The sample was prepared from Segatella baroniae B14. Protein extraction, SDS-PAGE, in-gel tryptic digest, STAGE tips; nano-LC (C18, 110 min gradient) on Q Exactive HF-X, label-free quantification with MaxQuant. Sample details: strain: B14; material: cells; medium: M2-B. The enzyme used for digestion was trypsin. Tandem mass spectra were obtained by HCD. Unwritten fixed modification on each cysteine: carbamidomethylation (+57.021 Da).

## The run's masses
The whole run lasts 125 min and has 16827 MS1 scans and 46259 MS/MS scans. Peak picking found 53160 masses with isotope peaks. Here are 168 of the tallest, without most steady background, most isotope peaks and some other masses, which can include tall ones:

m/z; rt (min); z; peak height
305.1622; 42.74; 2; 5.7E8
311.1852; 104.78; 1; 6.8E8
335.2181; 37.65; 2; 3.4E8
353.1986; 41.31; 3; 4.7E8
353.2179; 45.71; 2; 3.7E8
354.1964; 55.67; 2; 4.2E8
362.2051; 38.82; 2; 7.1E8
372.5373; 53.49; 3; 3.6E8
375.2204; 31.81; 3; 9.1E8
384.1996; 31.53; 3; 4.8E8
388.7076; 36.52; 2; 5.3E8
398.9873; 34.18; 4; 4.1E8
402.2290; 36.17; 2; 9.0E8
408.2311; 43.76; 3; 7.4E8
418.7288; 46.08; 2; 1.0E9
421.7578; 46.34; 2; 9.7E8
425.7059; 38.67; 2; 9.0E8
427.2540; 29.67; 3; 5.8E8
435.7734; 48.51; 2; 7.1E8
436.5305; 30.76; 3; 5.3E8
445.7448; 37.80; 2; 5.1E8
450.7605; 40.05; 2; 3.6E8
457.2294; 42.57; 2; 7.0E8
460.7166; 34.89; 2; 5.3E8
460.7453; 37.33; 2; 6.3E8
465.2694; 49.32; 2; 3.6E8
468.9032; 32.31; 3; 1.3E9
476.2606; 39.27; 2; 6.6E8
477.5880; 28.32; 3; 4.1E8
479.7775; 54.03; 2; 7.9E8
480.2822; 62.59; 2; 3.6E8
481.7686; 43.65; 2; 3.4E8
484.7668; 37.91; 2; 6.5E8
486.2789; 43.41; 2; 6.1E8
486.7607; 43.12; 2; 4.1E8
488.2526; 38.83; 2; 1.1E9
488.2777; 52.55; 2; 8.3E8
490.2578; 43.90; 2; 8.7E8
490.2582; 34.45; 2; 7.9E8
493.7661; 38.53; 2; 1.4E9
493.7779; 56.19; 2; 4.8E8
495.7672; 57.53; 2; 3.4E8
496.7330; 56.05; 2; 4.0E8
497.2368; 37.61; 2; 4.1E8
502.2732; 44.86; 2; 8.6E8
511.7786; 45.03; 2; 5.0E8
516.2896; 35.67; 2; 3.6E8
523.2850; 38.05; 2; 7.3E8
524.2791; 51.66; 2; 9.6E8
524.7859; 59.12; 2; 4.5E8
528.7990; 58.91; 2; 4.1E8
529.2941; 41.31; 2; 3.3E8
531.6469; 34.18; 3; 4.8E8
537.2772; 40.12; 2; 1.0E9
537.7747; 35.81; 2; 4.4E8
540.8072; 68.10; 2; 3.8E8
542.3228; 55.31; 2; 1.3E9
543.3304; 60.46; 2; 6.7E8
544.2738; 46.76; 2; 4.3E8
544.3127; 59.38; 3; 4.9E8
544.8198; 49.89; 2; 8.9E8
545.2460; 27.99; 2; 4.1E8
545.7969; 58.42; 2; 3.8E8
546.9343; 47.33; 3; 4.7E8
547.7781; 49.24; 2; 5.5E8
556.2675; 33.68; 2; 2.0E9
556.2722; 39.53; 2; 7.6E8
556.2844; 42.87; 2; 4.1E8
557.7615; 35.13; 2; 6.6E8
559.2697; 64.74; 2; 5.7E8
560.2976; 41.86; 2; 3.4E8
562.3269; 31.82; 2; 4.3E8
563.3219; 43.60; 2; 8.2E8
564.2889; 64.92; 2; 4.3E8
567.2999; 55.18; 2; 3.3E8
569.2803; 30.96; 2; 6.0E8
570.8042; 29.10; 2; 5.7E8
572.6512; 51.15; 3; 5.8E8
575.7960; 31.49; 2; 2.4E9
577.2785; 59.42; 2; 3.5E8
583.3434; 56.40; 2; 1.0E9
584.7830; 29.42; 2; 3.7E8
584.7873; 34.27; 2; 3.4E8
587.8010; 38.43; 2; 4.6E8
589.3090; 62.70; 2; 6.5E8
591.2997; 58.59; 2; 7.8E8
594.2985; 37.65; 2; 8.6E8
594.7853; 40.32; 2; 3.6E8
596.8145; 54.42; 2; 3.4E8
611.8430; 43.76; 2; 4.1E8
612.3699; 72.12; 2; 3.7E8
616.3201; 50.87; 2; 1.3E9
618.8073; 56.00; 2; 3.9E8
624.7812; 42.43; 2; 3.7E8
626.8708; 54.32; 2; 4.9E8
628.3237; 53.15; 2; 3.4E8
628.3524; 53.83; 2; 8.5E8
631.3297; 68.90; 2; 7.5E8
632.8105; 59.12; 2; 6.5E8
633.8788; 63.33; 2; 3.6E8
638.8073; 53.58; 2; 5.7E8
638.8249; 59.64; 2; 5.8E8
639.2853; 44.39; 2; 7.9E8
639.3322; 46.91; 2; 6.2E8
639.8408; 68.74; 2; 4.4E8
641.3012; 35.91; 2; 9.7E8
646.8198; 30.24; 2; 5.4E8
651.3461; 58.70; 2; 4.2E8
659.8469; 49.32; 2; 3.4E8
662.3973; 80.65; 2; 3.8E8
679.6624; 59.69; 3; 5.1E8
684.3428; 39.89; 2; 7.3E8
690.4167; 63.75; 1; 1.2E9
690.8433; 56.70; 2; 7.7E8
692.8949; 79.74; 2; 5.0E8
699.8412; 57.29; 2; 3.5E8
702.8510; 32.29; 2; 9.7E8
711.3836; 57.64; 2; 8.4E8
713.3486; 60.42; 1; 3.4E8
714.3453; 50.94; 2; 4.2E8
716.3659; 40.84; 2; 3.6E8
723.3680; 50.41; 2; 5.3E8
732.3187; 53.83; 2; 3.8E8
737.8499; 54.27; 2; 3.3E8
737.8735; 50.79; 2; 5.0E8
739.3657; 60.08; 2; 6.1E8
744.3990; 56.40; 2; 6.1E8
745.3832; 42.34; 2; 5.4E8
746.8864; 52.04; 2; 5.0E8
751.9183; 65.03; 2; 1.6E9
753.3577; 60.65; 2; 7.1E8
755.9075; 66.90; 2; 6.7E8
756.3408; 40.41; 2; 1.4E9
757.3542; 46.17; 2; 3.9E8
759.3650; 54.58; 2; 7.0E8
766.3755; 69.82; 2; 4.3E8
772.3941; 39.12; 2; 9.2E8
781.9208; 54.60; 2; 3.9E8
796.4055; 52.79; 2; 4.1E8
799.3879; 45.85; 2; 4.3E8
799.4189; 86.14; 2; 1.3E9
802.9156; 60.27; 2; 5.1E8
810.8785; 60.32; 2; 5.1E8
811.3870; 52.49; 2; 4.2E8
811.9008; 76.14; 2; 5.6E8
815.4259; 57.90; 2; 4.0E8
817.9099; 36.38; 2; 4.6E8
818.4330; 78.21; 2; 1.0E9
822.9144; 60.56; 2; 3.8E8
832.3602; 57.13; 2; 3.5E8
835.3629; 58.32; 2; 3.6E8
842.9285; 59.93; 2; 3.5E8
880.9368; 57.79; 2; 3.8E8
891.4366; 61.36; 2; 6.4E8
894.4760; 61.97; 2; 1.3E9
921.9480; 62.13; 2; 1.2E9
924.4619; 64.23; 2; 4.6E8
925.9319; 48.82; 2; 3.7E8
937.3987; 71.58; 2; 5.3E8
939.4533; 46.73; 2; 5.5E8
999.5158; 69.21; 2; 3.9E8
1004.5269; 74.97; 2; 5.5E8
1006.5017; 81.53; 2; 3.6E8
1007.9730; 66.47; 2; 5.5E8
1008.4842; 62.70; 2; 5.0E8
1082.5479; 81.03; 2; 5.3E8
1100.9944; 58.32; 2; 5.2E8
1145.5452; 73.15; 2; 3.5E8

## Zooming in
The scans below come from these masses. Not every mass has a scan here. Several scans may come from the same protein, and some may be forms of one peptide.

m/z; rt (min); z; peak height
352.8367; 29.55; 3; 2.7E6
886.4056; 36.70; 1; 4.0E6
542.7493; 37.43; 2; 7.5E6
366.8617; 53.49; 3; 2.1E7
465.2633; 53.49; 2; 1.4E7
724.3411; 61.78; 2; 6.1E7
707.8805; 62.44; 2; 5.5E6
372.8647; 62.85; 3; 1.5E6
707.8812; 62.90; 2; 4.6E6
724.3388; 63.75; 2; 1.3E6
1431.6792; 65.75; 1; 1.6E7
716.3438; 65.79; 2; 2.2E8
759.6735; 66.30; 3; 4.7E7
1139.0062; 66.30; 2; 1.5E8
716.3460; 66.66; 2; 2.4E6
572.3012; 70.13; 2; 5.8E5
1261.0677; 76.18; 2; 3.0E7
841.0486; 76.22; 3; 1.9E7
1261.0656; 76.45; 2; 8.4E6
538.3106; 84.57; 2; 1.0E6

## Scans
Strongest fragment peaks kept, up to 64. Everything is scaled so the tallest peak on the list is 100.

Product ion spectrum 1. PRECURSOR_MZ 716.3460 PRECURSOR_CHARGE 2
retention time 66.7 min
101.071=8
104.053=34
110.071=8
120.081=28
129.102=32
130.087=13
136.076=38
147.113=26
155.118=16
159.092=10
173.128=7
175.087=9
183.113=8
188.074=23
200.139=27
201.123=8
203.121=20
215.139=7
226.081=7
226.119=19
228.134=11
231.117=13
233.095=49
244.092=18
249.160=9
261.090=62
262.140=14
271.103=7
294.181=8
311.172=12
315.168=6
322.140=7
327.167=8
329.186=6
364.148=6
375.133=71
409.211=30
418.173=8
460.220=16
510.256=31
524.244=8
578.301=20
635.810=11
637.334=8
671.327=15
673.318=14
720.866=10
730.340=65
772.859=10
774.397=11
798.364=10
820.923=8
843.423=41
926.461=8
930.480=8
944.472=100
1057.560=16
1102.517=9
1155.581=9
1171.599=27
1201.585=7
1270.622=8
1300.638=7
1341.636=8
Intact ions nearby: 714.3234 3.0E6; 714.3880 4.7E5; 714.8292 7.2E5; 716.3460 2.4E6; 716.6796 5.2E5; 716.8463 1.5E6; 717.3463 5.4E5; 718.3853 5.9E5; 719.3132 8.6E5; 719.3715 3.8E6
Proposed peptide: MENITLGYTFDK, 99%
From: Outer membrane protein (PBR_0332, D8DXY3, Segatella baroniae)
Peak labels: 147.113 y1 +K, 262.140 y2 +D, 409.211 y3 +F, 510.256 y4 +T, 673.318 y5 +Y, 730.340 y6 +G, 843.423 y7 +L, 944.472 y8 +T, 1057.560 y9 +I, 1171.599 y10 +N, 1300.638 y11 +E, 261.090 b2 +ME, 375.133 b3 +N, 129.102 y1-18, 130.087 y1-17, 926.461 y8-18, 233.095 a2, 200.139 internal NI-28, 215.139 internal IT, 226.081 internal EN-18, 228.134 internal NI, 244.092 internal EN, 322.140 internal GYT, 364.148 internal TFD, 104.053 imm M, 120.081 imm F, 136.076 imm Y
Probably co-isolated: LGIPQTVVADGPAGVHIDAYR/3 at m/z 717.05, with 524.244 y4, 637.334 y5, 930.480 y8, 1270.622 y12

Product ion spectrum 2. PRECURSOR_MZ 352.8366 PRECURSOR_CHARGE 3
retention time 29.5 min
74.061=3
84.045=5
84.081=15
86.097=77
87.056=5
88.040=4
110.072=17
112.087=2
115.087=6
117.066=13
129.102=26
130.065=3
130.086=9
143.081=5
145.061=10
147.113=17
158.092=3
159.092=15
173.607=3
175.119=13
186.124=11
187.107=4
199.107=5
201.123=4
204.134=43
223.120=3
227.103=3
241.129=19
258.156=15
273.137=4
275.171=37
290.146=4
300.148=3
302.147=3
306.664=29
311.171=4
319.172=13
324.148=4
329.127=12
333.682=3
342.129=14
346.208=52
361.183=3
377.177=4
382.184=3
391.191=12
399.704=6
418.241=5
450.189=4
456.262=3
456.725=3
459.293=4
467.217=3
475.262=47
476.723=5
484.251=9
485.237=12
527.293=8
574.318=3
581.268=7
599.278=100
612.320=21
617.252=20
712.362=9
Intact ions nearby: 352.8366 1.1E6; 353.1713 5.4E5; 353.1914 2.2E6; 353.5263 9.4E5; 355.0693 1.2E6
Proposed peptide: SGNWHGVSGR, 99%
From: Outer membrane protein (PBR_0332, D8DXY3, Segatella baroniae)
Peak labels: 175.119 y1 +R, 319.172 y3 +SG, 418.241 y4 +V, 475.262 y5 +G, 612.320 y6 +H, 306.664 y6^2, 399.704 y7^2 +W, 456.725 y8^2 +N, 485.237 y9^2 +G, 145.061 b2 +SG, 158.092 y1-17, 302.147 y3-17, 391.191 y7-17^2, 476.723 y9-17^2, 117.066 a2, 87.056 imm N, 110.072 imm H, 112.087 imm R-17, 159.092 imm W
Probably co-isolated: TRPEDIAAGK/3 at m/z 353.19, with 147.113 y1, 204.134 y2, 258.156 b2, 275.171 y3, 346.208 y4, 459.293 y5, 484.251 b4, 574.318 y6, 599.278 b5, 712.362 b6

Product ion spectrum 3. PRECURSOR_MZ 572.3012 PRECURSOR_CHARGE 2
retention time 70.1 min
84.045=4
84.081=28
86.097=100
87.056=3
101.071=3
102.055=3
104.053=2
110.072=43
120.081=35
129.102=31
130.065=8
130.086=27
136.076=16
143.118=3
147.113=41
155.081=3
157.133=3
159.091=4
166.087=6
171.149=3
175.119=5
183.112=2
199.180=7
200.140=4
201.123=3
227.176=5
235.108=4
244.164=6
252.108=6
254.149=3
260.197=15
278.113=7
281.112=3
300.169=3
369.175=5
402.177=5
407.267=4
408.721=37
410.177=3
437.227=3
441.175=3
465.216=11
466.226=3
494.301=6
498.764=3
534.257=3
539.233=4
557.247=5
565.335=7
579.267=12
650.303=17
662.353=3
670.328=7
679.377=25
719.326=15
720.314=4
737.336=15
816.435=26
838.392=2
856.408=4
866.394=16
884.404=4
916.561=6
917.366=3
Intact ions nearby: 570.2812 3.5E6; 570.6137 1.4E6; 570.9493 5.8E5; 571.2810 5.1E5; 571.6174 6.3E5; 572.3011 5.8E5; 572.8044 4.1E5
Proposed peptide: [+27.9949]-WIHNASFLK, 90%
From: Outer membrane protein (PBR_0332, D8DXY3, Segatella baroniae)
Peak labels: 147.113 y1 +K, 260.197 y2 +L, 407.267 y3 +F, 494.301 y4 +S, 565.335 y5 +A, 679.377 y6 +N, 816.435 y7 +H, 408.721 y7^2, 579.267 b4, 650.303 b5 +A, 737.336 b6 +S, 369.175 b6^2, 884.404 b7 +F, 129.102 y1-18, 130.086 y1-17, 662.353 y6-17, 719.326 b6-18, 720.314 b6-17, 866.394 b7-18, 300.169 a2, 437.227 a3, 856.408 a7, 235.108 internal SF, 252.108 internal HN, 410.177 internal HNAS, 84.081 imm K-17, 86.097 imm L/I, 87.056 imm N, 110.072 imm H, 120.081 imm F, 159.091 imm W

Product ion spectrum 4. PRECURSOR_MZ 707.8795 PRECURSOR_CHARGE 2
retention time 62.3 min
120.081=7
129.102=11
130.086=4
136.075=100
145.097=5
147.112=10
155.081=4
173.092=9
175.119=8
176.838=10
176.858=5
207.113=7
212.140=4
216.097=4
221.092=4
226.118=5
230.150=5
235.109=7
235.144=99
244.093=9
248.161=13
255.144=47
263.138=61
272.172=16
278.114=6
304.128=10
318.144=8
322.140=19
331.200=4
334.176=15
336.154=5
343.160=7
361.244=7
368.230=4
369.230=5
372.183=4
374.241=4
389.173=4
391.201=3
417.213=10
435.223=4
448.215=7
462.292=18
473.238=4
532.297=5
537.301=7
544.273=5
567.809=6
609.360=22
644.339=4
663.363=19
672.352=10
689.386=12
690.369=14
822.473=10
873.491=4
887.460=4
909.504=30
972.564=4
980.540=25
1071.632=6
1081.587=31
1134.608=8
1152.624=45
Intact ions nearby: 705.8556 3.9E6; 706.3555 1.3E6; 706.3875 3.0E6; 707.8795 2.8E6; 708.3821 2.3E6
Proposed peptide: VYATASNVFTITK, 99%
From: Outer membrane protein (PBR_0332, D8DXY3, Segatella baroniae)
Peak labels: 147.112 y1 +K, 248.161 y2 +T, 361.244 y3 +I, 462.292 y4 +T, 609.360 y5 +F, 822.473 y7 +NV, 909.504 y8 +S, 980.540 y9 +A, 1081.587 y10 +T, 1152.624 y11 +A, 263.138 b2 +VY, 334.176 b3 +A, 435.223 b4 +T, 129.102 y1-18, 130.086 y1-17, 230.150 y2-18, 532.297 y10-18^2, 1134.608 y11-18, 567.809 y11-18^2, 417.213 b4-18, 235.144 a2, 145.097 internal AT-28, 155.081 internal AT-18, 173.092 internal AT, 207.113 internal YA-28, 235.109 internal YA, 318.144 internal YAT-18, 336.154 internal YAT, 448.215 internal SNVF, 120.081 imm F, 136.075 imm Y

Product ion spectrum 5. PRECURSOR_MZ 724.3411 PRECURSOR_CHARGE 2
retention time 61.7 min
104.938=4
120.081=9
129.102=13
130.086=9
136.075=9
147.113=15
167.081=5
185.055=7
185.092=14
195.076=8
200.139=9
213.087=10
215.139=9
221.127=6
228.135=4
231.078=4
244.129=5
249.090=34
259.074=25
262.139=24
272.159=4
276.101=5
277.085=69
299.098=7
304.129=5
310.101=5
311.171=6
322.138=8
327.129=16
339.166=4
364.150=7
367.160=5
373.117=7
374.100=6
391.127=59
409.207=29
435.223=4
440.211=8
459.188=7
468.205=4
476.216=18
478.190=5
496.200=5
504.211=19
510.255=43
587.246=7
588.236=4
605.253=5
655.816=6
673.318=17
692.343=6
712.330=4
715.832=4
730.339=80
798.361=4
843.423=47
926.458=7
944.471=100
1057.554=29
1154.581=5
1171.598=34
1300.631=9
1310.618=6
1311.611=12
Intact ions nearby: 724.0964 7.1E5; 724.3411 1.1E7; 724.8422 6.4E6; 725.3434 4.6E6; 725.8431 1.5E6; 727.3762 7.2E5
Relative to scan 1, this peptide measures about 15.99 Da heavier. Shared peaks include that scan's y4, y5, y6, y7, y8, y9, y10 and y11. Shifted by that mass: that scan's b2 to 277.085, b3 to 391.127.
Proposed peptide: M[+15.9949]ENITLGYTFDK, 99%
From: Outer membrane protein (PBR_0332, D8DXY3, Segatella baroniae)
Peak labels: 147.113 y1 +K, 262.139 y2 +D, 409.207 y3 +F, 510.255 y4 +T, 673.318 y5 +Y, 730.339 y6 +G, 843.423 y7 +L, 944.471 y8 +T, 1057.554 y9 +I, 1171.598 y10 +N, 1300.631 y11 +E, 277.085 b2 +M[+15.9949]E, 391.127 b3 +N, 504.211 b4 +I, 605.253 b5 +T, 129.102 y1-18, 130.086 y1-17, 244.129 y2-18, 712.330 y6-18, 926.458 y8-18, 213.087 b2-64, 259.074 b2-18, 327.129 b3-64, 373.117 b3-18, 374.100 b3-17, 440.211 b4-64, 587.246 b5-18, 588.236 b5-17, 249.090 a2, 476.216 a4, 692.343 p-64^2, 715.832 p-17^2, 200.139 internal NI-28, 215.139 internal IT, 228.135 internal NI, 272.159 internal TLG, 304.129 internal GYT-18, 322.138 internal GYT, 364.150 internal TFD, 435.223 internal TLGY, 120.081 imm F, 136.075 imm Y

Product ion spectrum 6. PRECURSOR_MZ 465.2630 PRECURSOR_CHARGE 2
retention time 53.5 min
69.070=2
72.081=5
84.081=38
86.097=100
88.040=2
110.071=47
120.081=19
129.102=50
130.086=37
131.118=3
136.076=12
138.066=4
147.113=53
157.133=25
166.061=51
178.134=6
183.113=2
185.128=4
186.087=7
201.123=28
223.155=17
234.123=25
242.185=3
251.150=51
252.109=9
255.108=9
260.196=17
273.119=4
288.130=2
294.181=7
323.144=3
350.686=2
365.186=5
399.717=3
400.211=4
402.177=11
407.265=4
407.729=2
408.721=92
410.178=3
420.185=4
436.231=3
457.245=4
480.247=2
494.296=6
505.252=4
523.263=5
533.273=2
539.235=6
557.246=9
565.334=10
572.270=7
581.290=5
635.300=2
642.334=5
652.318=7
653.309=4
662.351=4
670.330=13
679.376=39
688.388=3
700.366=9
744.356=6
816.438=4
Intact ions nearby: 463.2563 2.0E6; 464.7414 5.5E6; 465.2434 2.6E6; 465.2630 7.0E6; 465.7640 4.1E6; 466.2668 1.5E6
Compared with scan 3, this peptide measures about 214.08 Da lighter. Recurring here: that scan's y1, y2, y3, y4, y5, y6, y7 and y7^2. Shifted by that mass: scan 3's b5 to 436.231 (b4 here), b6 to 523.263 (b5 here), b7 to 670.330 (b6 here).
Proposed peptide: IHNASFLK, 99%
From: Outer membrane protein (PBR_0332, D8DXY3, Segatella baroniae)
Peak labels: 147.113 y1 +K, 260.196 y2 +L, 407.265 y3 +F, 494.296 y4 +S, 565.334 y5 +A, 679.376 y6 +N, 816.438 y7 +H, 408.721 y7^2, 251.150 b2 +IH, 436.231 b4 +NA, 523.263 b5 +S, 670.330 b6 +F, 129.102 y1-18, 130.086 y1-17, 242.185 y2-18, 662.351 y6-17, 399.717 y7-18^2, 400.211 y7-17^2, 505.252 b5-18, 652.318 b6-18, 653.309 b6-17, 223.155 a2, 642.334 a6, 186.087 internal NA, 252.109 internal HN, 255.108 internal NAS-18, 273.119 internal NAS, 323.144 internal HNA, 410.178 internal HNAS, 420.185 internal NASF, 84.081 imm K-17, 86.097 imm L/I, 110.071 imm H, 120.081 imm F

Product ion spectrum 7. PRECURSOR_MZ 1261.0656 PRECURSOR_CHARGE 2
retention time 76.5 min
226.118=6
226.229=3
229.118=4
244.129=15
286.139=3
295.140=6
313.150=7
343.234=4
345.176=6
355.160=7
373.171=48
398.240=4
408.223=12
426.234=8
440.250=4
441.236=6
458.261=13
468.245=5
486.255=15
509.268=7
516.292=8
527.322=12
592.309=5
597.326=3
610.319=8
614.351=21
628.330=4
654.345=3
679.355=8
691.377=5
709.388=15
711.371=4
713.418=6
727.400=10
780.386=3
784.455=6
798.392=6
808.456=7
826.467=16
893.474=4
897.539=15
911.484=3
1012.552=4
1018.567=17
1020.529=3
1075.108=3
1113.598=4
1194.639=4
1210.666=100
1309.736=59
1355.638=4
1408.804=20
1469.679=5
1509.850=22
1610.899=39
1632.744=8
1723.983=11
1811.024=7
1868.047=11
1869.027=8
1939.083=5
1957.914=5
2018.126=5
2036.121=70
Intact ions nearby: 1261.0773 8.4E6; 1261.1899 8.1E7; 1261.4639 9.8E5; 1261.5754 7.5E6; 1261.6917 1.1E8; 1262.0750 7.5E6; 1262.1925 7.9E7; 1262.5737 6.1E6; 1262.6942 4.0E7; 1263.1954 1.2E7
Proposed peptide: YDGLDPEVYNGYDNNIYPRPF, 85%
From: Outer membrane protein (PBR_0332, D8DXY3, Segatella baroniae)
Peak labels: 516.292 y4, 679.355 y5 +Y, 1020.529 y8 +NNI, 1355.638 y11 +GYD, 1469.679 y12 +N, 1632.744 y13 +Y, 1957.914 y16 +PEV

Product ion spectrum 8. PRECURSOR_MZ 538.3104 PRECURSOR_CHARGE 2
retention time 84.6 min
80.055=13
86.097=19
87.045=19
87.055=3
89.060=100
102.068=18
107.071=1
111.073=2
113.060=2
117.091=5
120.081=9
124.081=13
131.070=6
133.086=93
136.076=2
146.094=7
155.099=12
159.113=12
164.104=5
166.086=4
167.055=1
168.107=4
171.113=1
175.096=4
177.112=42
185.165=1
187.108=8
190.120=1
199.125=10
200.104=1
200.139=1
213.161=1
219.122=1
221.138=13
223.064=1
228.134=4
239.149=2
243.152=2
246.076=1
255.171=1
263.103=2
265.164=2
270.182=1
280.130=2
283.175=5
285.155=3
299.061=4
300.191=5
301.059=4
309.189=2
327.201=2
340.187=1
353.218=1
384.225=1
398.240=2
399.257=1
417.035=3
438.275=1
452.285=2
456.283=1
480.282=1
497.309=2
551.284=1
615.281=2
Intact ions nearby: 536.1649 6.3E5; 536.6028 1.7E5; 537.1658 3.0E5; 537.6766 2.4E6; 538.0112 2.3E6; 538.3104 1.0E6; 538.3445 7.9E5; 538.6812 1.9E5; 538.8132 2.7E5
Proposed peptide: SVIVGLNLNF, 80%
From: Outer membrane protein (PBR_0332, D8DXY3, Segatella baroniae), if the peptide is right
Peak labels: 166.086 y1 +F, 280.130 y2 +N, 187.108 b2 +SV, 300.191 b3 +I, 399.257 b4 +V, 456.283 b5 +G, 263.103 y2-17, 438.275 b5-18, 159.113 a2, 86.097 imm L/I, 87.055 imm N, 120.081 imm F

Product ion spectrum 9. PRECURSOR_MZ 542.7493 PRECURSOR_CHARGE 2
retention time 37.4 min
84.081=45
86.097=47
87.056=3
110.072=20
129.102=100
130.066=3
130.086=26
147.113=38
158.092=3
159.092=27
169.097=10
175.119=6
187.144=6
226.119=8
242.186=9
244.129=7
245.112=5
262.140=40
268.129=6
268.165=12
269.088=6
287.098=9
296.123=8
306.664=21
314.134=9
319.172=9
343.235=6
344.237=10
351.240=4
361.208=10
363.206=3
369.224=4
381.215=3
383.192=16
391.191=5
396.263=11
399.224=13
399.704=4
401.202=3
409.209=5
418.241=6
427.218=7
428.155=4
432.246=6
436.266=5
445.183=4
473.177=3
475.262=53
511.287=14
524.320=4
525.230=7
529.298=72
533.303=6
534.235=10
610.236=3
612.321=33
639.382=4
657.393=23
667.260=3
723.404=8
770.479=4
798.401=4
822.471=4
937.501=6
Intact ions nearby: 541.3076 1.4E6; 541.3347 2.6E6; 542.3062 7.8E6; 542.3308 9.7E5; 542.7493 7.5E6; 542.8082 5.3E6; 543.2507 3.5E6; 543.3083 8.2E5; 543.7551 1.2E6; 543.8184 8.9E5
Relative to scan 2, the neutral mass is about 28.00 Da heavier. The peaks in common include scan 2's y1, y3, y4, y5, y6, y6^2 and y7^2.
Proposed peptide: S[+27.9949]GNWHGVSGR, 55%; or [+27.9949]-SGNWHGVSGR, 25%
From: Outer membrane protein (PBR_0332, D8DXY3, Segatella baroniae), if the peptide is right
Peak labels for the leading candidate: 175.119 y1 +R, 319.172 y3 +SG, 418.241 y4 +V, 475.262 y5 +G, 612.321 y6 +H, 306.664 y6^2, 798.401 y7 +W, 399.704 y7^2, 287.098 b3 +S[+27.9949]GN, 473.177 b4 +W, 610.236 b5 +H, 667.260 b6 +G, 158.092 y1-17, 391.191 y7-17^2, 269.088 b3-18, 445.183 a4, 534.235 p-17^2, 226.119 internal GVS-18, 244.129 internal GVS, 87.056 imm N, 110.072 imm H, 159.092 imm W

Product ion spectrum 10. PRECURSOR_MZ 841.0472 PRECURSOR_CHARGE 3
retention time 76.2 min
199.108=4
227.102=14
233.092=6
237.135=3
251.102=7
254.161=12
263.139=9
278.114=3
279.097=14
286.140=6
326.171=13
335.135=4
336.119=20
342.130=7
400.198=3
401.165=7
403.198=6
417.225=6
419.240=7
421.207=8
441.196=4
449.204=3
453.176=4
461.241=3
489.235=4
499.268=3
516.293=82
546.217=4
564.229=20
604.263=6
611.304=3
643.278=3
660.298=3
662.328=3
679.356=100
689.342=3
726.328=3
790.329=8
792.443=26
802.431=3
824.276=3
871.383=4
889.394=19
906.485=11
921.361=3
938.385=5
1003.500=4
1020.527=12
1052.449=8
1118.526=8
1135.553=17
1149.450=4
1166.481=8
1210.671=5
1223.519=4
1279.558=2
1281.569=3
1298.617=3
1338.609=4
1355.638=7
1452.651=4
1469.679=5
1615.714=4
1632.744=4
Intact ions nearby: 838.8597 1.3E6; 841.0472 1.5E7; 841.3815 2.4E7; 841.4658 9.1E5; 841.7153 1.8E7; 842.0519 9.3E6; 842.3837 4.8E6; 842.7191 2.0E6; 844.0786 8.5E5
The same neutral mass as scan 7, in a different charge state and at about the same time. Shared peaks include scan 7's y4, y5, y8, y11, y12 and y13.
Proposed peptide: YDGLDPEVYNGYDNNIYPRPF, 99%
From: Outer membrane protein (PBR_0332, D8DXY3, Segatella baroniae)
Peak labels: 263.139 y2 +PF, 419.240 y3 +R, 516.293 y4 +P, 679.356 y5 +Y, 792.443 y6 +I, 906.485 y7 +N, 1020.527 y8 +N, 1135.553 y9 +D, 1298.617 y10 +Y, 1355.638 y11 +G, 1469.679 y12 +N, 1632.744 y13 +Y, 279.097 b2 +YD, 336.119 b3 +G, 449.204 b4 +L, 564.229 b5 +D, 790.329 b7 +PE, 889.394 b8 +V, 1052.449 b9 +Y, 1223.519 b11 +NG, 499.268 y4-17, 662.328 y5-17, 1003.500 y8-17, 1118.526 y9-17, 1338.609 y11-17, 1452.651 y12-17, 1615.714 y13-17, 546.217 b5-18, 643.278 b6-18, 871.383 b8-18, 251.102 a2, 421.207 a4, 199.108 internal PE-28, 227.102 internal PE, 254.161 internal PR, 278.114 internal YN, 286.140 internal DGL, 326.171 internal LDP, 335.135 internal YNG, 342.130 internal DPE, 401.165 internal DGLD, 417.225 internal YPR, 441.196 internal DPEV, 489.235 internal PEVY, 660.298 internal PEVYNG

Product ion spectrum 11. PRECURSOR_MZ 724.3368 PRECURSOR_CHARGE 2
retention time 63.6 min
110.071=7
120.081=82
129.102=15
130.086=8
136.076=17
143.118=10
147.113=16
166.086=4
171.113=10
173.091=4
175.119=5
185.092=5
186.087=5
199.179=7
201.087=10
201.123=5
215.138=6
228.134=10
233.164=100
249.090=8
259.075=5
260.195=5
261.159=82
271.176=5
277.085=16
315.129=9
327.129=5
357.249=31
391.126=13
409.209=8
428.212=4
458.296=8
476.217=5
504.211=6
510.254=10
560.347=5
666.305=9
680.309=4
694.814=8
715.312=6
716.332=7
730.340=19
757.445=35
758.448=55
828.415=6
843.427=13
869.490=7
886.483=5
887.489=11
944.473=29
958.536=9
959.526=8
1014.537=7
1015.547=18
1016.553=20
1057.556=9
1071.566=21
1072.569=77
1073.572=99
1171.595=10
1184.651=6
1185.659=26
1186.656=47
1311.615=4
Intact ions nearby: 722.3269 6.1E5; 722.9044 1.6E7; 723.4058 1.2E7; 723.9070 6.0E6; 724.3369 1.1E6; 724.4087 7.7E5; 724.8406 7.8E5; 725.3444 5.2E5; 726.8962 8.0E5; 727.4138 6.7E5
The same precursor as scan 5, but 2 min later. The peaks in common include scan 5's y1, y3, y4, y6, y7, y8, y9 and y10.
Proposed peptide: M[+15.9949]ENITLGYTFDK, 90%
From: Outer membrane protein (PBR_0332, D8DXY3, Segatella baroniae)
Peak labels: 147.113 y1 +K, 409.209 y3 +FD, 510.254 y4 +T, 730.340 y6 +GY, 843.427 y7 +L, 944.473 y8 +T, 1057.556 y9 +I, 1171.595 y10 +N, 277.085 b2 +M[+15.9949]E, 391.126 b3 +N, 504.211 b4 +I, 129.102 y1-18, 130.086 y1-17, 259.075 b2-18, 327.129 b3-64, 249.090 a2, 476.217 a4, 120.081 imm F, 136.076 imm Y
Probably co-isolated: FLIGGAEPTTTPLK/2 at m/z 722.90, with 260.195 y2, 261.159 b2, 357.249 y3, 458.296 y4, 757.445 y7, 886.483 y8, 1071.566 y11, 1184.651 y12

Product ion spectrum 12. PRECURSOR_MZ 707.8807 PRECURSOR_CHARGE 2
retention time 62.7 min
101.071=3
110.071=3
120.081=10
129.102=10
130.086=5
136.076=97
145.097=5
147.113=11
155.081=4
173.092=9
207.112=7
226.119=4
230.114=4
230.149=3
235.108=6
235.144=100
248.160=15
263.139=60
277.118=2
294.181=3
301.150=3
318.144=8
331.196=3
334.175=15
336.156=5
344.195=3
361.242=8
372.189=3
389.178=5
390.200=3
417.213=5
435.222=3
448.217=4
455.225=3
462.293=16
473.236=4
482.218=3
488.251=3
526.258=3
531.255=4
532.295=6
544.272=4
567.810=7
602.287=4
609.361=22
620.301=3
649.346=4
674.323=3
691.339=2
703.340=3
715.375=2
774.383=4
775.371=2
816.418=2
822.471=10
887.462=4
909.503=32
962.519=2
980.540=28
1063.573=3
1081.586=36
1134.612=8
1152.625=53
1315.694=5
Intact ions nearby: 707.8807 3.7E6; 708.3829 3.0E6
The same precursor as scan 4 and at about the same time. Recurring here: that scan's y3, y4, y5, y7, y8, y9, y10 and y11.
Proposed peptide: VYATASNVFTITK, 99%
From: Outer membrane protein (PBR_0332, D8DXY3, Segatella baroniae)
Peak labels: 147.113 y1 +K, 248.160 y2 +T, 361.242 y3 +I, 462.293 y4 +T, 609.361 y5 +F, 822.471 y7 +NV, 909.503 y8 +S, 980.540 y9 +A, 1081.586 y10 +T, 1152.625 y11 +A, 1315.694 y12 +Y, 263.139 b2 +VY, 334.175 b3 +A, 435.222 b4 +T, 129.102 y1-18, 130.086 y1-17, 230.149 y2-18, 1063.573 y10-18, 532.295 y10-18^2, 1134.612 y11-18, 567.810 y11-18^2, 649.346 y12-18^2, 417.213 b4-18, 488.251 b5-18, 235.144 a2, 145.097 internal AT-28, 155.081 internal AT-18, 173.092 internal AT, 207.112 internal YA-28, 235.108 internal YA, 301.150 internal SNV, 318.144 internal YAT-18, 336.156 internal YAT, 372.189 internal ASNV, 448.217 internal SNVF, 120.081 imm F, 136.076 imm Y

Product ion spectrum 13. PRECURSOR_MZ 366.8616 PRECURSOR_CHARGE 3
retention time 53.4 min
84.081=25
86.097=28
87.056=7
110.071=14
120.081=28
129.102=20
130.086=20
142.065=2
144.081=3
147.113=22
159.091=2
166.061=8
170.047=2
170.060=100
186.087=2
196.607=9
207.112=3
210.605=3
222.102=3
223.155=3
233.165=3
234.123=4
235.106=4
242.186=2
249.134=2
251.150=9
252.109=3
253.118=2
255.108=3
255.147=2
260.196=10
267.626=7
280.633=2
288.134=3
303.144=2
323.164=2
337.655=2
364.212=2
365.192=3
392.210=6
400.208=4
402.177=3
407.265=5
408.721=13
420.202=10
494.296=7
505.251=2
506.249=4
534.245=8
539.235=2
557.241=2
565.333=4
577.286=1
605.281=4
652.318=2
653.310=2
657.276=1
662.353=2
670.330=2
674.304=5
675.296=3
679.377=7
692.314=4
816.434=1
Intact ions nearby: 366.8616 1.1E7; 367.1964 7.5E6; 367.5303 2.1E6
Proposed peptide: no reliable match

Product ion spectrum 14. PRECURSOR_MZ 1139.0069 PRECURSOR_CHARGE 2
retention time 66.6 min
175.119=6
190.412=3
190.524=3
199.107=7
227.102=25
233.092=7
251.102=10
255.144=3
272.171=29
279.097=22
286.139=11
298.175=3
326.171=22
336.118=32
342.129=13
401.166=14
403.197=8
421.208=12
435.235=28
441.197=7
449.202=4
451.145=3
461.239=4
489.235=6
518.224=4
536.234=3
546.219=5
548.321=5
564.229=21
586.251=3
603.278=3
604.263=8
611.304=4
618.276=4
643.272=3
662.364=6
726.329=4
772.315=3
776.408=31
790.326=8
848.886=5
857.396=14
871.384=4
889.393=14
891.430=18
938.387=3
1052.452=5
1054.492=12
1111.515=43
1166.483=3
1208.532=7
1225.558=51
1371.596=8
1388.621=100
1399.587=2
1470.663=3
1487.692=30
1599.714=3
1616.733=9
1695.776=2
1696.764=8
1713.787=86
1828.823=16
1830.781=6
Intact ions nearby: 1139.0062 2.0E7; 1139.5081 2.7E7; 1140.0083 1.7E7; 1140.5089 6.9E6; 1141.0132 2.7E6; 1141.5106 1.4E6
Compared with scan 7, the neutral mass is about 244.12 Da lighter. Moved by the same mass: that scan's y4 to 272.171 (y2 here), y5 to 435.235 (y3 here), y8 to 776.408 (y6 here), y11 to 1111.515 (y9 here), y12 to 1225.558 (y10 here).
Proposed peptide: YDGLDPEVYNGYDNNIYPR, 99%
From: Outer membrane protein (PBR_0332, D8DXY3, Segatella baroniae)
Peak labels: 175.119 y1 +R, 272.171 y2 +P, 435.235 y3 +Y, 548.321 y4 +I, 662.364 y5 +N, 776.408 y6 +N, 891.430 y7 +D, 1054.492 y8 +Y, 1111.515 y9 +G, 1225.558 y10 +N, 1388.621 y11 +Y, 1487.692 y12 +V, 1616.733 y13 +E, 1713.787 y14 +P, 857.396 y14^2, 1828.823 y15 +D, 279.097 b2 +YD, 336.118 b3 +G, 449.202 b4 +L, 564.229 b5 +D, 790.326 b7 +PE, 889.393 b8 +V, 1052.452 b9 +Y, 255.144 y2-17, 1208.532 y10-17, 1371.596 y11-17, 1470.663 y12-17, 1599.714 y13-17, 1695.776 y14-18, 1696.764 y14-17, 848.886 y14-17^2, 546.219 b5-18, 643.272 b6-18, 772.315 b7-18, 871.384 b8-18, 251.102 a2, 421.208 a4, 536.234 a5, 199.107 internal PE-28, 227.102 internal PE, 286.139 internal DGL, 326.171 internal LDP, 342.129 internal DPE, 401.166 internal DGLD, 441.197 internal DPEV, 489.235 internal PEVY, 603.278 internal PEVYN

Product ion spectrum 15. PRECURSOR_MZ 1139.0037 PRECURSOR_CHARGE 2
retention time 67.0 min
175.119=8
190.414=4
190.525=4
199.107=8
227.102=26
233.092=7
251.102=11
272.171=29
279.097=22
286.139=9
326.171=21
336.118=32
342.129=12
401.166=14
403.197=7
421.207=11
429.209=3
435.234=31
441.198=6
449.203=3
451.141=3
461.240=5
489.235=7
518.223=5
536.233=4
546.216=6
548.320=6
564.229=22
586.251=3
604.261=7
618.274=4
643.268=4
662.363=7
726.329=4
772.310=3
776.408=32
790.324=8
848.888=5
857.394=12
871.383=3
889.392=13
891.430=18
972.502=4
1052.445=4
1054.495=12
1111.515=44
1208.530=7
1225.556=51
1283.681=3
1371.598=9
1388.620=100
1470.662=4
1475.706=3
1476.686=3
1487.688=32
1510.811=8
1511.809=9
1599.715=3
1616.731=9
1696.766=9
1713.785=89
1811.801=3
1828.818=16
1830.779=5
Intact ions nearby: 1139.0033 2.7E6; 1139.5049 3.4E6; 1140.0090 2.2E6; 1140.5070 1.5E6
Same precursor as scan 14 and at about the same time. The peaks in common include scan 14's y9, y10, y11, y12, y13, y14, y14^2 and y15.
Proposed peptide: YDGLDPEVYNGYDNNIYPR, 99%
From: Outer membrane protein (PBR_0332, D8DXY3, Segatella baroniae)
Peak labels: 175.119 y1 +R, 272.171 y2 +P, 435.234 y3 +Y, 548.320 y4 +I, 662.363 y5 +N, 776.408 y6 +N, 891.430 y7 +D, 1054.495 y8 +Y, 1111.515 y9 +G, 1225.556 y10 +N, 1388.620 y11 +Y, 1487.688 y12 +V, 1616.731 y13 +E, 1713.785 y14 +P, 857.394 y14^2, 1828.818 y15 +D, 279.097 b2 +YD, 336.118 b3 +G, 449.203 b4 +L, 564.229 b5 +D, 790.324 b7 +PE, 889.392 b8 +V, 1208.530 y10-17, 1371.598 y11-17, 1470.662 y12-17, 1599.715 y13-17, 1696.766 y14-17, 848.888 y14-17^2, 546.216 b5-18, 643.268 b6-18, 772.310 b7-18, 871.383 b8-18, 251.102 a2, 421.207 a4, 536.233 a5, 199.107 internal PE-28, 227.102 internal PE, 286.139 internal DGL, 326.171 internal LDP, 342.129 internal DPE, 401.166 internal DGLD, 441.198 internal DPEV, 489.235 internal PEVY

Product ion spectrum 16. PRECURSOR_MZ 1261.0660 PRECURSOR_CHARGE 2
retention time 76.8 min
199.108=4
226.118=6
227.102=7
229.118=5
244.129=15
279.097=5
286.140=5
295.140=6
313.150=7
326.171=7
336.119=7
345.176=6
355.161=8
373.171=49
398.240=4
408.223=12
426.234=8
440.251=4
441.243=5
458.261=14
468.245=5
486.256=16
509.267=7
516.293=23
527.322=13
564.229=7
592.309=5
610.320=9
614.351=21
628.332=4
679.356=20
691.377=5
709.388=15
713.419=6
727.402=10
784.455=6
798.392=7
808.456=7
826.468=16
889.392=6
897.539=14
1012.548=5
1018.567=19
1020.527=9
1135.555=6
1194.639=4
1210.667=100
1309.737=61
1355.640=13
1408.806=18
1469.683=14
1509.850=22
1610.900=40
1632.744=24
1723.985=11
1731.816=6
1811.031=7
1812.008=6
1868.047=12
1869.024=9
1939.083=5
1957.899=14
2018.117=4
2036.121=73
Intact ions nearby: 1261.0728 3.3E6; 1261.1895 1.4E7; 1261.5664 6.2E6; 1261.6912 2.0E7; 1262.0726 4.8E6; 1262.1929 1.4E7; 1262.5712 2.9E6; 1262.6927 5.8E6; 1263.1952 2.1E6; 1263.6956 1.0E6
Same precursor as scan 7 and at about the same time. Shared peaks include that scan's y4, y5, y8, y11, y12, y13 and y16.
Proposed peptide: YDGLDPEVYNGYDNNIYPRPF, 99%
From: Outer membrane protein (PBR_0332, D8DXY3, Segatella baroniae)
Peak labels: 516.293 y4, 679.356 y5 +Y, 1020.527 y8 +NNI, 1135.555 y9 +D, 1355.640 y11 +GY, 1469.683 y12 +N, 1632.744 y13 +Y, 1731.816 y14 +V, 1957.899 y16 +PE, 279.097 b2 +YD, 336.119 b3 +G, 564.229 b5 +LD, 889.392 b8 +PEV

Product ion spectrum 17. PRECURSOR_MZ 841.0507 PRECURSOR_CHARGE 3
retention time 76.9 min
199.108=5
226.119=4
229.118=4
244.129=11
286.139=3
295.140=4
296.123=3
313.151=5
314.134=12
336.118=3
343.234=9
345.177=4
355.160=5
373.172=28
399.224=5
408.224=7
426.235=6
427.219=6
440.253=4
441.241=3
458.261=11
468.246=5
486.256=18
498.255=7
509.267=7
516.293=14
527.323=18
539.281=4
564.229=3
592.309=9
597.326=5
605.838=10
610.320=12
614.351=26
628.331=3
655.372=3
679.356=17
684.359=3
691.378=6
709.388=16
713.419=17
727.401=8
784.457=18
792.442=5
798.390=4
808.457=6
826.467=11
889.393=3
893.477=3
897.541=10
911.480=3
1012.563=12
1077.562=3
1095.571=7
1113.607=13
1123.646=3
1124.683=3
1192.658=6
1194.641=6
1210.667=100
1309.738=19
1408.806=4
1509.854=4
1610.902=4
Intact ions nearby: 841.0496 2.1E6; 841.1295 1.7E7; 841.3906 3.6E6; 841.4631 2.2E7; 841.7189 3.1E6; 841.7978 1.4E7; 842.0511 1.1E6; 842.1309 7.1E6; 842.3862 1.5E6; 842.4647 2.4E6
The same precursor as scan 10. The peaks in common include scan 10's b3, b5, b8, y4, y5 and y6.
Proposed peptide: YDGLDPEVYNGYDNNIYPRPF, 90%
From: Outer membrane protein (PBR_0332, D8DXY3, Segatella baroniae)
Peak labels: 516.293 y4, 679.356 y5 +Y, 792.442 y6 +I, 336.118 b3 +YDG, 564.229 b5 +LD, 889.393 b8 +PEV

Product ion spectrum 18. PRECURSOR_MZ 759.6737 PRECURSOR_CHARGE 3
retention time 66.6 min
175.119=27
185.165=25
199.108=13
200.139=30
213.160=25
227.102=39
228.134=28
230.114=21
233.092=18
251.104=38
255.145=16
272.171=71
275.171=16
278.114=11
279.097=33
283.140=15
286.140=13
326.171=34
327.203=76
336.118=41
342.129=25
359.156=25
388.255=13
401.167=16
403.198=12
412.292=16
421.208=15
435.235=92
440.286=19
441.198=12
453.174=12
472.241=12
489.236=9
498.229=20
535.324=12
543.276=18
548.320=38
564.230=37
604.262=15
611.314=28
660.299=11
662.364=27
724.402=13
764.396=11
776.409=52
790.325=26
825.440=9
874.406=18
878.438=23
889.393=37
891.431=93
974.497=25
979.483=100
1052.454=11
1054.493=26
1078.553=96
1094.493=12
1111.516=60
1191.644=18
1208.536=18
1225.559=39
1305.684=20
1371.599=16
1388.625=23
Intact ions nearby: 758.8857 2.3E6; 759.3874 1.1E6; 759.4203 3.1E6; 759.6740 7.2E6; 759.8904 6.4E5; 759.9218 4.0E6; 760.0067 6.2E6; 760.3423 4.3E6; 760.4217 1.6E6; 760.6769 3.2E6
The same neutral mass as scan 14, in a different charge state and at about the same time. The peaks in common include that scan's y4, y5, y6, y7, y8, y9, y10 and y11.
Proposed peptide: YDGLDPEVYNGYDNNIYPR, 99%
From: Outer membrane protein (PBR_0332, D8DXY3, Segatella baroniae)
Peak labels: 175.119 y1 +R, 272.171 y2 +P, 435.235 y3 +Y, 548.320 y4 +I, 662.364 y5 +N, 776.409 y6 +N, 891.431 y7 +D, 1054.493 y8 +Y, 1111.516 y9 +G, 1225.559 y10 +N, 1388.625 y11 +Y, 279.097 b2 +YD, 336.118 b3 +G, 564.230 b5 +LD, 790.325 b7 +PE, 889.393 b8 +V, 1052.454 b9 +Y, 255.145 y2-17, 874.406 y7-17, 1094.493 y9-17, 1208.536 y10-17, 1371.599 y11-17, 251.104 a2, 199.108 internal PE-28, 200.139 internal NI-28, 227.102 internal PE, 228.134 internal NI, 278.114 internal YN, 286.140 internal DGL, 326.171 internal LDP, 342.129 internal DPE, 401.167 internal DGLD, 441.198 internal DPEV, 489.236 internal PEVY, 660.299 internal PEVYNG

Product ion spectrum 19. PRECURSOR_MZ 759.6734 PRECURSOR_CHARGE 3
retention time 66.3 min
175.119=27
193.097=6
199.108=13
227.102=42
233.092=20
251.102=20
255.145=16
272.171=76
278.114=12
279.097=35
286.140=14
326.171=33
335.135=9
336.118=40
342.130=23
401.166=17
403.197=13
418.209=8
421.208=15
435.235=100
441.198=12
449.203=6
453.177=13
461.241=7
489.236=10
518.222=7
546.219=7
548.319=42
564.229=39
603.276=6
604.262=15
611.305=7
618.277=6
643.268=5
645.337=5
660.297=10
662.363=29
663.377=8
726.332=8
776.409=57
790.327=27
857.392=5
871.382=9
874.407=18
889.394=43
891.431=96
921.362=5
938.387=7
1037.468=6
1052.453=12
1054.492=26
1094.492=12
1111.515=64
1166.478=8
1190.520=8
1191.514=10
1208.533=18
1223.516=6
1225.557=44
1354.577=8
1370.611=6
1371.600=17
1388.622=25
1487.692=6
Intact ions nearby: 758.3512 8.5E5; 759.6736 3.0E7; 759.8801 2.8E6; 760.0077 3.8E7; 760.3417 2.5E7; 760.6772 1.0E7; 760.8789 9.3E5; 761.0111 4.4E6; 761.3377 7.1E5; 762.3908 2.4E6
Same neutral mass as scan 14, at another charge and at about the same time. Recurring here: scan 14's y6, y7, y8, y9, y10, y11, y12 and y14^2.
Proposed peptide: YDGLDPEVYNGYDNNIYPR, 99%
From: Outer membrane protein (PBR_0332, D8DXY3, Segatella baroniae)
Peak labels: 175.119 y1 +R, 272.171 y2 +P, 435.235 y3 +Y, 548.319 y4 +I, 662.363 y5 +N, 776.409 y6 +N, 891.431 y7 +D, 1054.492 y8 +Y, 1111.515 y9 +G, 1225.557 y10 +N, 1388.622 y11 +Y, 1487.692 y12 +V, 857.392 y14^2 +PE, 279.097 b2 +YD, 336.118 b3 +G, 449.203 b4 +L, 564.229 b5 +D, 790.327 b7 +PE, 889.394 b8 +V, 1052.453 b9 +Y, 1223.516 b11 +NG, 255.145 y2-17, 418.209 y3-17, 645.337 y5-17, 874.407 y7-17, 1037.468 y8-17, 1094.492 y9-17, 1208.533 y10-17, 1370.611 y11-18, 1371.600 y11-17, 546.219 b5-18, 643.268 b6-18, 871.382 b8-18, 251.102 a2, 421.208 a4, 199.108 internal PE-28, 227.102 internal PE, 278.114 internal YN, 286.140 internal DGL, 326.171 internal LDP, 335.135 internal YNG, 342.130 internal DPE, 401.166 internal DGLD, 441.198 internal DPEV, 489.236 internal PEVY, 603.276 internal PEVYN, 660.297 internal PEVYNG

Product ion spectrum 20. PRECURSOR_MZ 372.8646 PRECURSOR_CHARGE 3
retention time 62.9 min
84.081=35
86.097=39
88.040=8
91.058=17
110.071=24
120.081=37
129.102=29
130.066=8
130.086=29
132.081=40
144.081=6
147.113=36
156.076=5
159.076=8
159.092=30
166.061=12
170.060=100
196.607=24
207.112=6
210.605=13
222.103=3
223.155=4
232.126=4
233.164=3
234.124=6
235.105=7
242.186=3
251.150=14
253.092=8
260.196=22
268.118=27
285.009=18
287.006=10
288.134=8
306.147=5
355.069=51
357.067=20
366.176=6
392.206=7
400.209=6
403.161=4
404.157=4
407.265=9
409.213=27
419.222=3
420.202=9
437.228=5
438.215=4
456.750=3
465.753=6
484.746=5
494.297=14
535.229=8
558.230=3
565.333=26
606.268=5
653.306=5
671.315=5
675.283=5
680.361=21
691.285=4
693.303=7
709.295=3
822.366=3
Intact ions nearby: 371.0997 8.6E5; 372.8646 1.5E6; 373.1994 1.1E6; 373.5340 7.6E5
Against scan 3, this peptide measures about 27.02 Da lighter. Recurring here: scan 3's y1, y2, y3, y4 and y5.
Proposed peptide: WIHN[+0.9840]ASFLK, 99%
From: Outer membrane protein (PBR_0332, D8DXY3, Segatella baroniae)
Peak labels: 147.113 y1 +K, 260.196 y2 +L, 407.265 y3 +F, 494.297 y4 +S, 565.333 y5 +A, 680.361 y6 +N[+0.9840], 409.213 y7^2 +H, 465.753 y8^2 +I, 437.228 b3 +WIH, 129.102 y1-18, 130.086 y1-17, 242.186 y2-18, 400.209 y7-18^2, 456.750 y8-18^2, 419.222 b3-18, 535.229 b4-17, 268.118 b4-17^2, 606.268 b5-17, 693.303 b6-17, 159.076 internal AS, 207.112 internal SF-28, 223.155 internal IH-28, 235.105 internal SF, 251.150 internal IH, 253.092 internal HN[+0.9840], 288.134 internal ASF-18, 306.147 internal ASF, 366.176 internal IHN[+0.9840], 84.081 imm K-17, 86.097 imm L/I, 110.071 imm H, 120.081 imm F, 159.092 imm W

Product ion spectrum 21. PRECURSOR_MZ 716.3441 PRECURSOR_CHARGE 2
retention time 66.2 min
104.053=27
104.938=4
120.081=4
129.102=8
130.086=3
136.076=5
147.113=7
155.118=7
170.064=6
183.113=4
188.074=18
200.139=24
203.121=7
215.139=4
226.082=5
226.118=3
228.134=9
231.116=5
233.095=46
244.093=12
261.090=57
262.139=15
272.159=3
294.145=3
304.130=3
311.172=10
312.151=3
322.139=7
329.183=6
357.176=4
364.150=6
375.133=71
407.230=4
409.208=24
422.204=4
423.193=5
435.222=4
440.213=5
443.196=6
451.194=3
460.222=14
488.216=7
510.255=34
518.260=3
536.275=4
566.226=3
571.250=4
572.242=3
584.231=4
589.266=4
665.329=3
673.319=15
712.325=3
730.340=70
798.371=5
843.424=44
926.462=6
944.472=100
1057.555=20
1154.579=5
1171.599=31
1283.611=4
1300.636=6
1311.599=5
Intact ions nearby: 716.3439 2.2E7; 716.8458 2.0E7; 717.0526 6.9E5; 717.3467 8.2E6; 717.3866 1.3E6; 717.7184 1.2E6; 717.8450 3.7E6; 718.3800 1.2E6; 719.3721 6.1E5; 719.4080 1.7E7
The same precursor as scan 1 and at about the same time. The peaks in common include scan 1's y4, y5, y6, y7, y8, y9, y10 and y11.
Proposed peptide: MENITLGYTFDK, 99%
From: Outer membrane protein (PBR_0332, D8DXY3, Segatella baroniae)
Peak labels: 147.113 y1 +K, 262.139 y2 +D, 409.208 y3 +F, 510.255 y4 +T, 673.319 y5 +Y, 730.340 y6 +G, 843.424 y7 +L, 944.472 y8 +T, 1057.555 y9 +I, 1171.599 y10 +N, 1300.636 y11 +E, 261.090 b2 +ME, 375.133 b3 +N, 488.216 b4 +I, 589.266 b5 +T, 129.102 y1-18, 130.086 y1-17, 712.325 y6-18, 926.462 y8-18, 1154.579 y10-17, 1283.611 y11-17, 571.250 b5-18, 572.242 b5-17, 233.095 a2, 460.222 a4, 200.139 internal NI-28, 215.139 internal IT, 226.082 internal EN-18, 228.134 internal NI, 244.093 internal EN, 272.159 internal TLG, 304.130 internal GYT-18, 311.172 internal NIT-18, 322.139 internal GYT, 329.183 internal NIT, 357.176 internal ENI, 364.150 internal TFD, 435.222 internal TLGY, 104.053 imm M, 120.081 imm F, 136.076 imm Y

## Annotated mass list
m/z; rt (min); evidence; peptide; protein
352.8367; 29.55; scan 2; SGNWHGVSGR; Outer membrane protein (D8DXY3)
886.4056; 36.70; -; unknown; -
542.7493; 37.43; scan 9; S[+27.9949]GNWHGVSGR (uncertain); Outer membrane protein (D8DXY3), if the peptide is right
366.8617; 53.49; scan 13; unknown; -
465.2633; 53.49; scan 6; IHNASFLK; Outer membrane protein (D8DXY3)
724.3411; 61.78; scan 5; M[+15.9949]ENITLGYTFDK; Outer membrane protein (D8DXY3)
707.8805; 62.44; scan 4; VYATASNVFTITK; Outer membrane protein (D8DXY3)
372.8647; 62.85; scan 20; WIHN[+0.9840]ASFLK; Outer membrane protein (D8DXY3)
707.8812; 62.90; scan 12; VYATASNVFTITK; Outer membrane protein (D8DXY3)
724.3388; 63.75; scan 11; M[+15.9949]ENITLGYTFDK; Outer membrane protein (D8DXY3)
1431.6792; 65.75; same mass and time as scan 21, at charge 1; MENITLGYTFDK; Outer membrane protein (D8DXY3)
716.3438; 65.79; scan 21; MENITLGYTFDK; Outer membrane protein (D8DXY3)
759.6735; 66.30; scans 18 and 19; YDGLDPEVYNGYDNNIYPR; Outer membrane protein (D8DXY3)
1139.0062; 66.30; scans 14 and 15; YDGLDPEVYNGYDNNIYPR; Outer membrane protein (D8DXY3)
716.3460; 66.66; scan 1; MENITLGYTFDK; Outer membrane protein (D8DXY3)
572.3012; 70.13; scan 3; [+27.9949]-WIHNASFLK; Outer membrane protein (D8DXY3)
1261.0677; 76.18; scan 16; YDGLDPEVYNGYDNNIYPRPF; Outer membrane protein (D8DXY3)
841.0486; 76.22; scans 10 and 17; YDGLDPEVYNGYDNNIYPRPF; Outer membrane protein (D8DXY3)
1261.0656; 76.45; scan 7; YDGLDPEVYNGYDNNIYPRPF; Outer membrane protein (D8DXY3)
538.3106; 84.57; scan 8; SVIVGLNLNF (uncertain); Outer membrane protein (D8DXY3), if the peptide is right

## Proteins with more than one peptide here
- Scans 1, 2, 3, 4, 5, 6, 7, 10, 11, 12, 14, 15, 16, 17, 18, 19, 20 and 21: 7 peptides of Outer membrane protein (PBR_0332, D8DXY3, Segatella baroniae). These scans cover residues 953-973 and 977-1020 of its 1030 residues. Scans 8 and 9 may belong here too.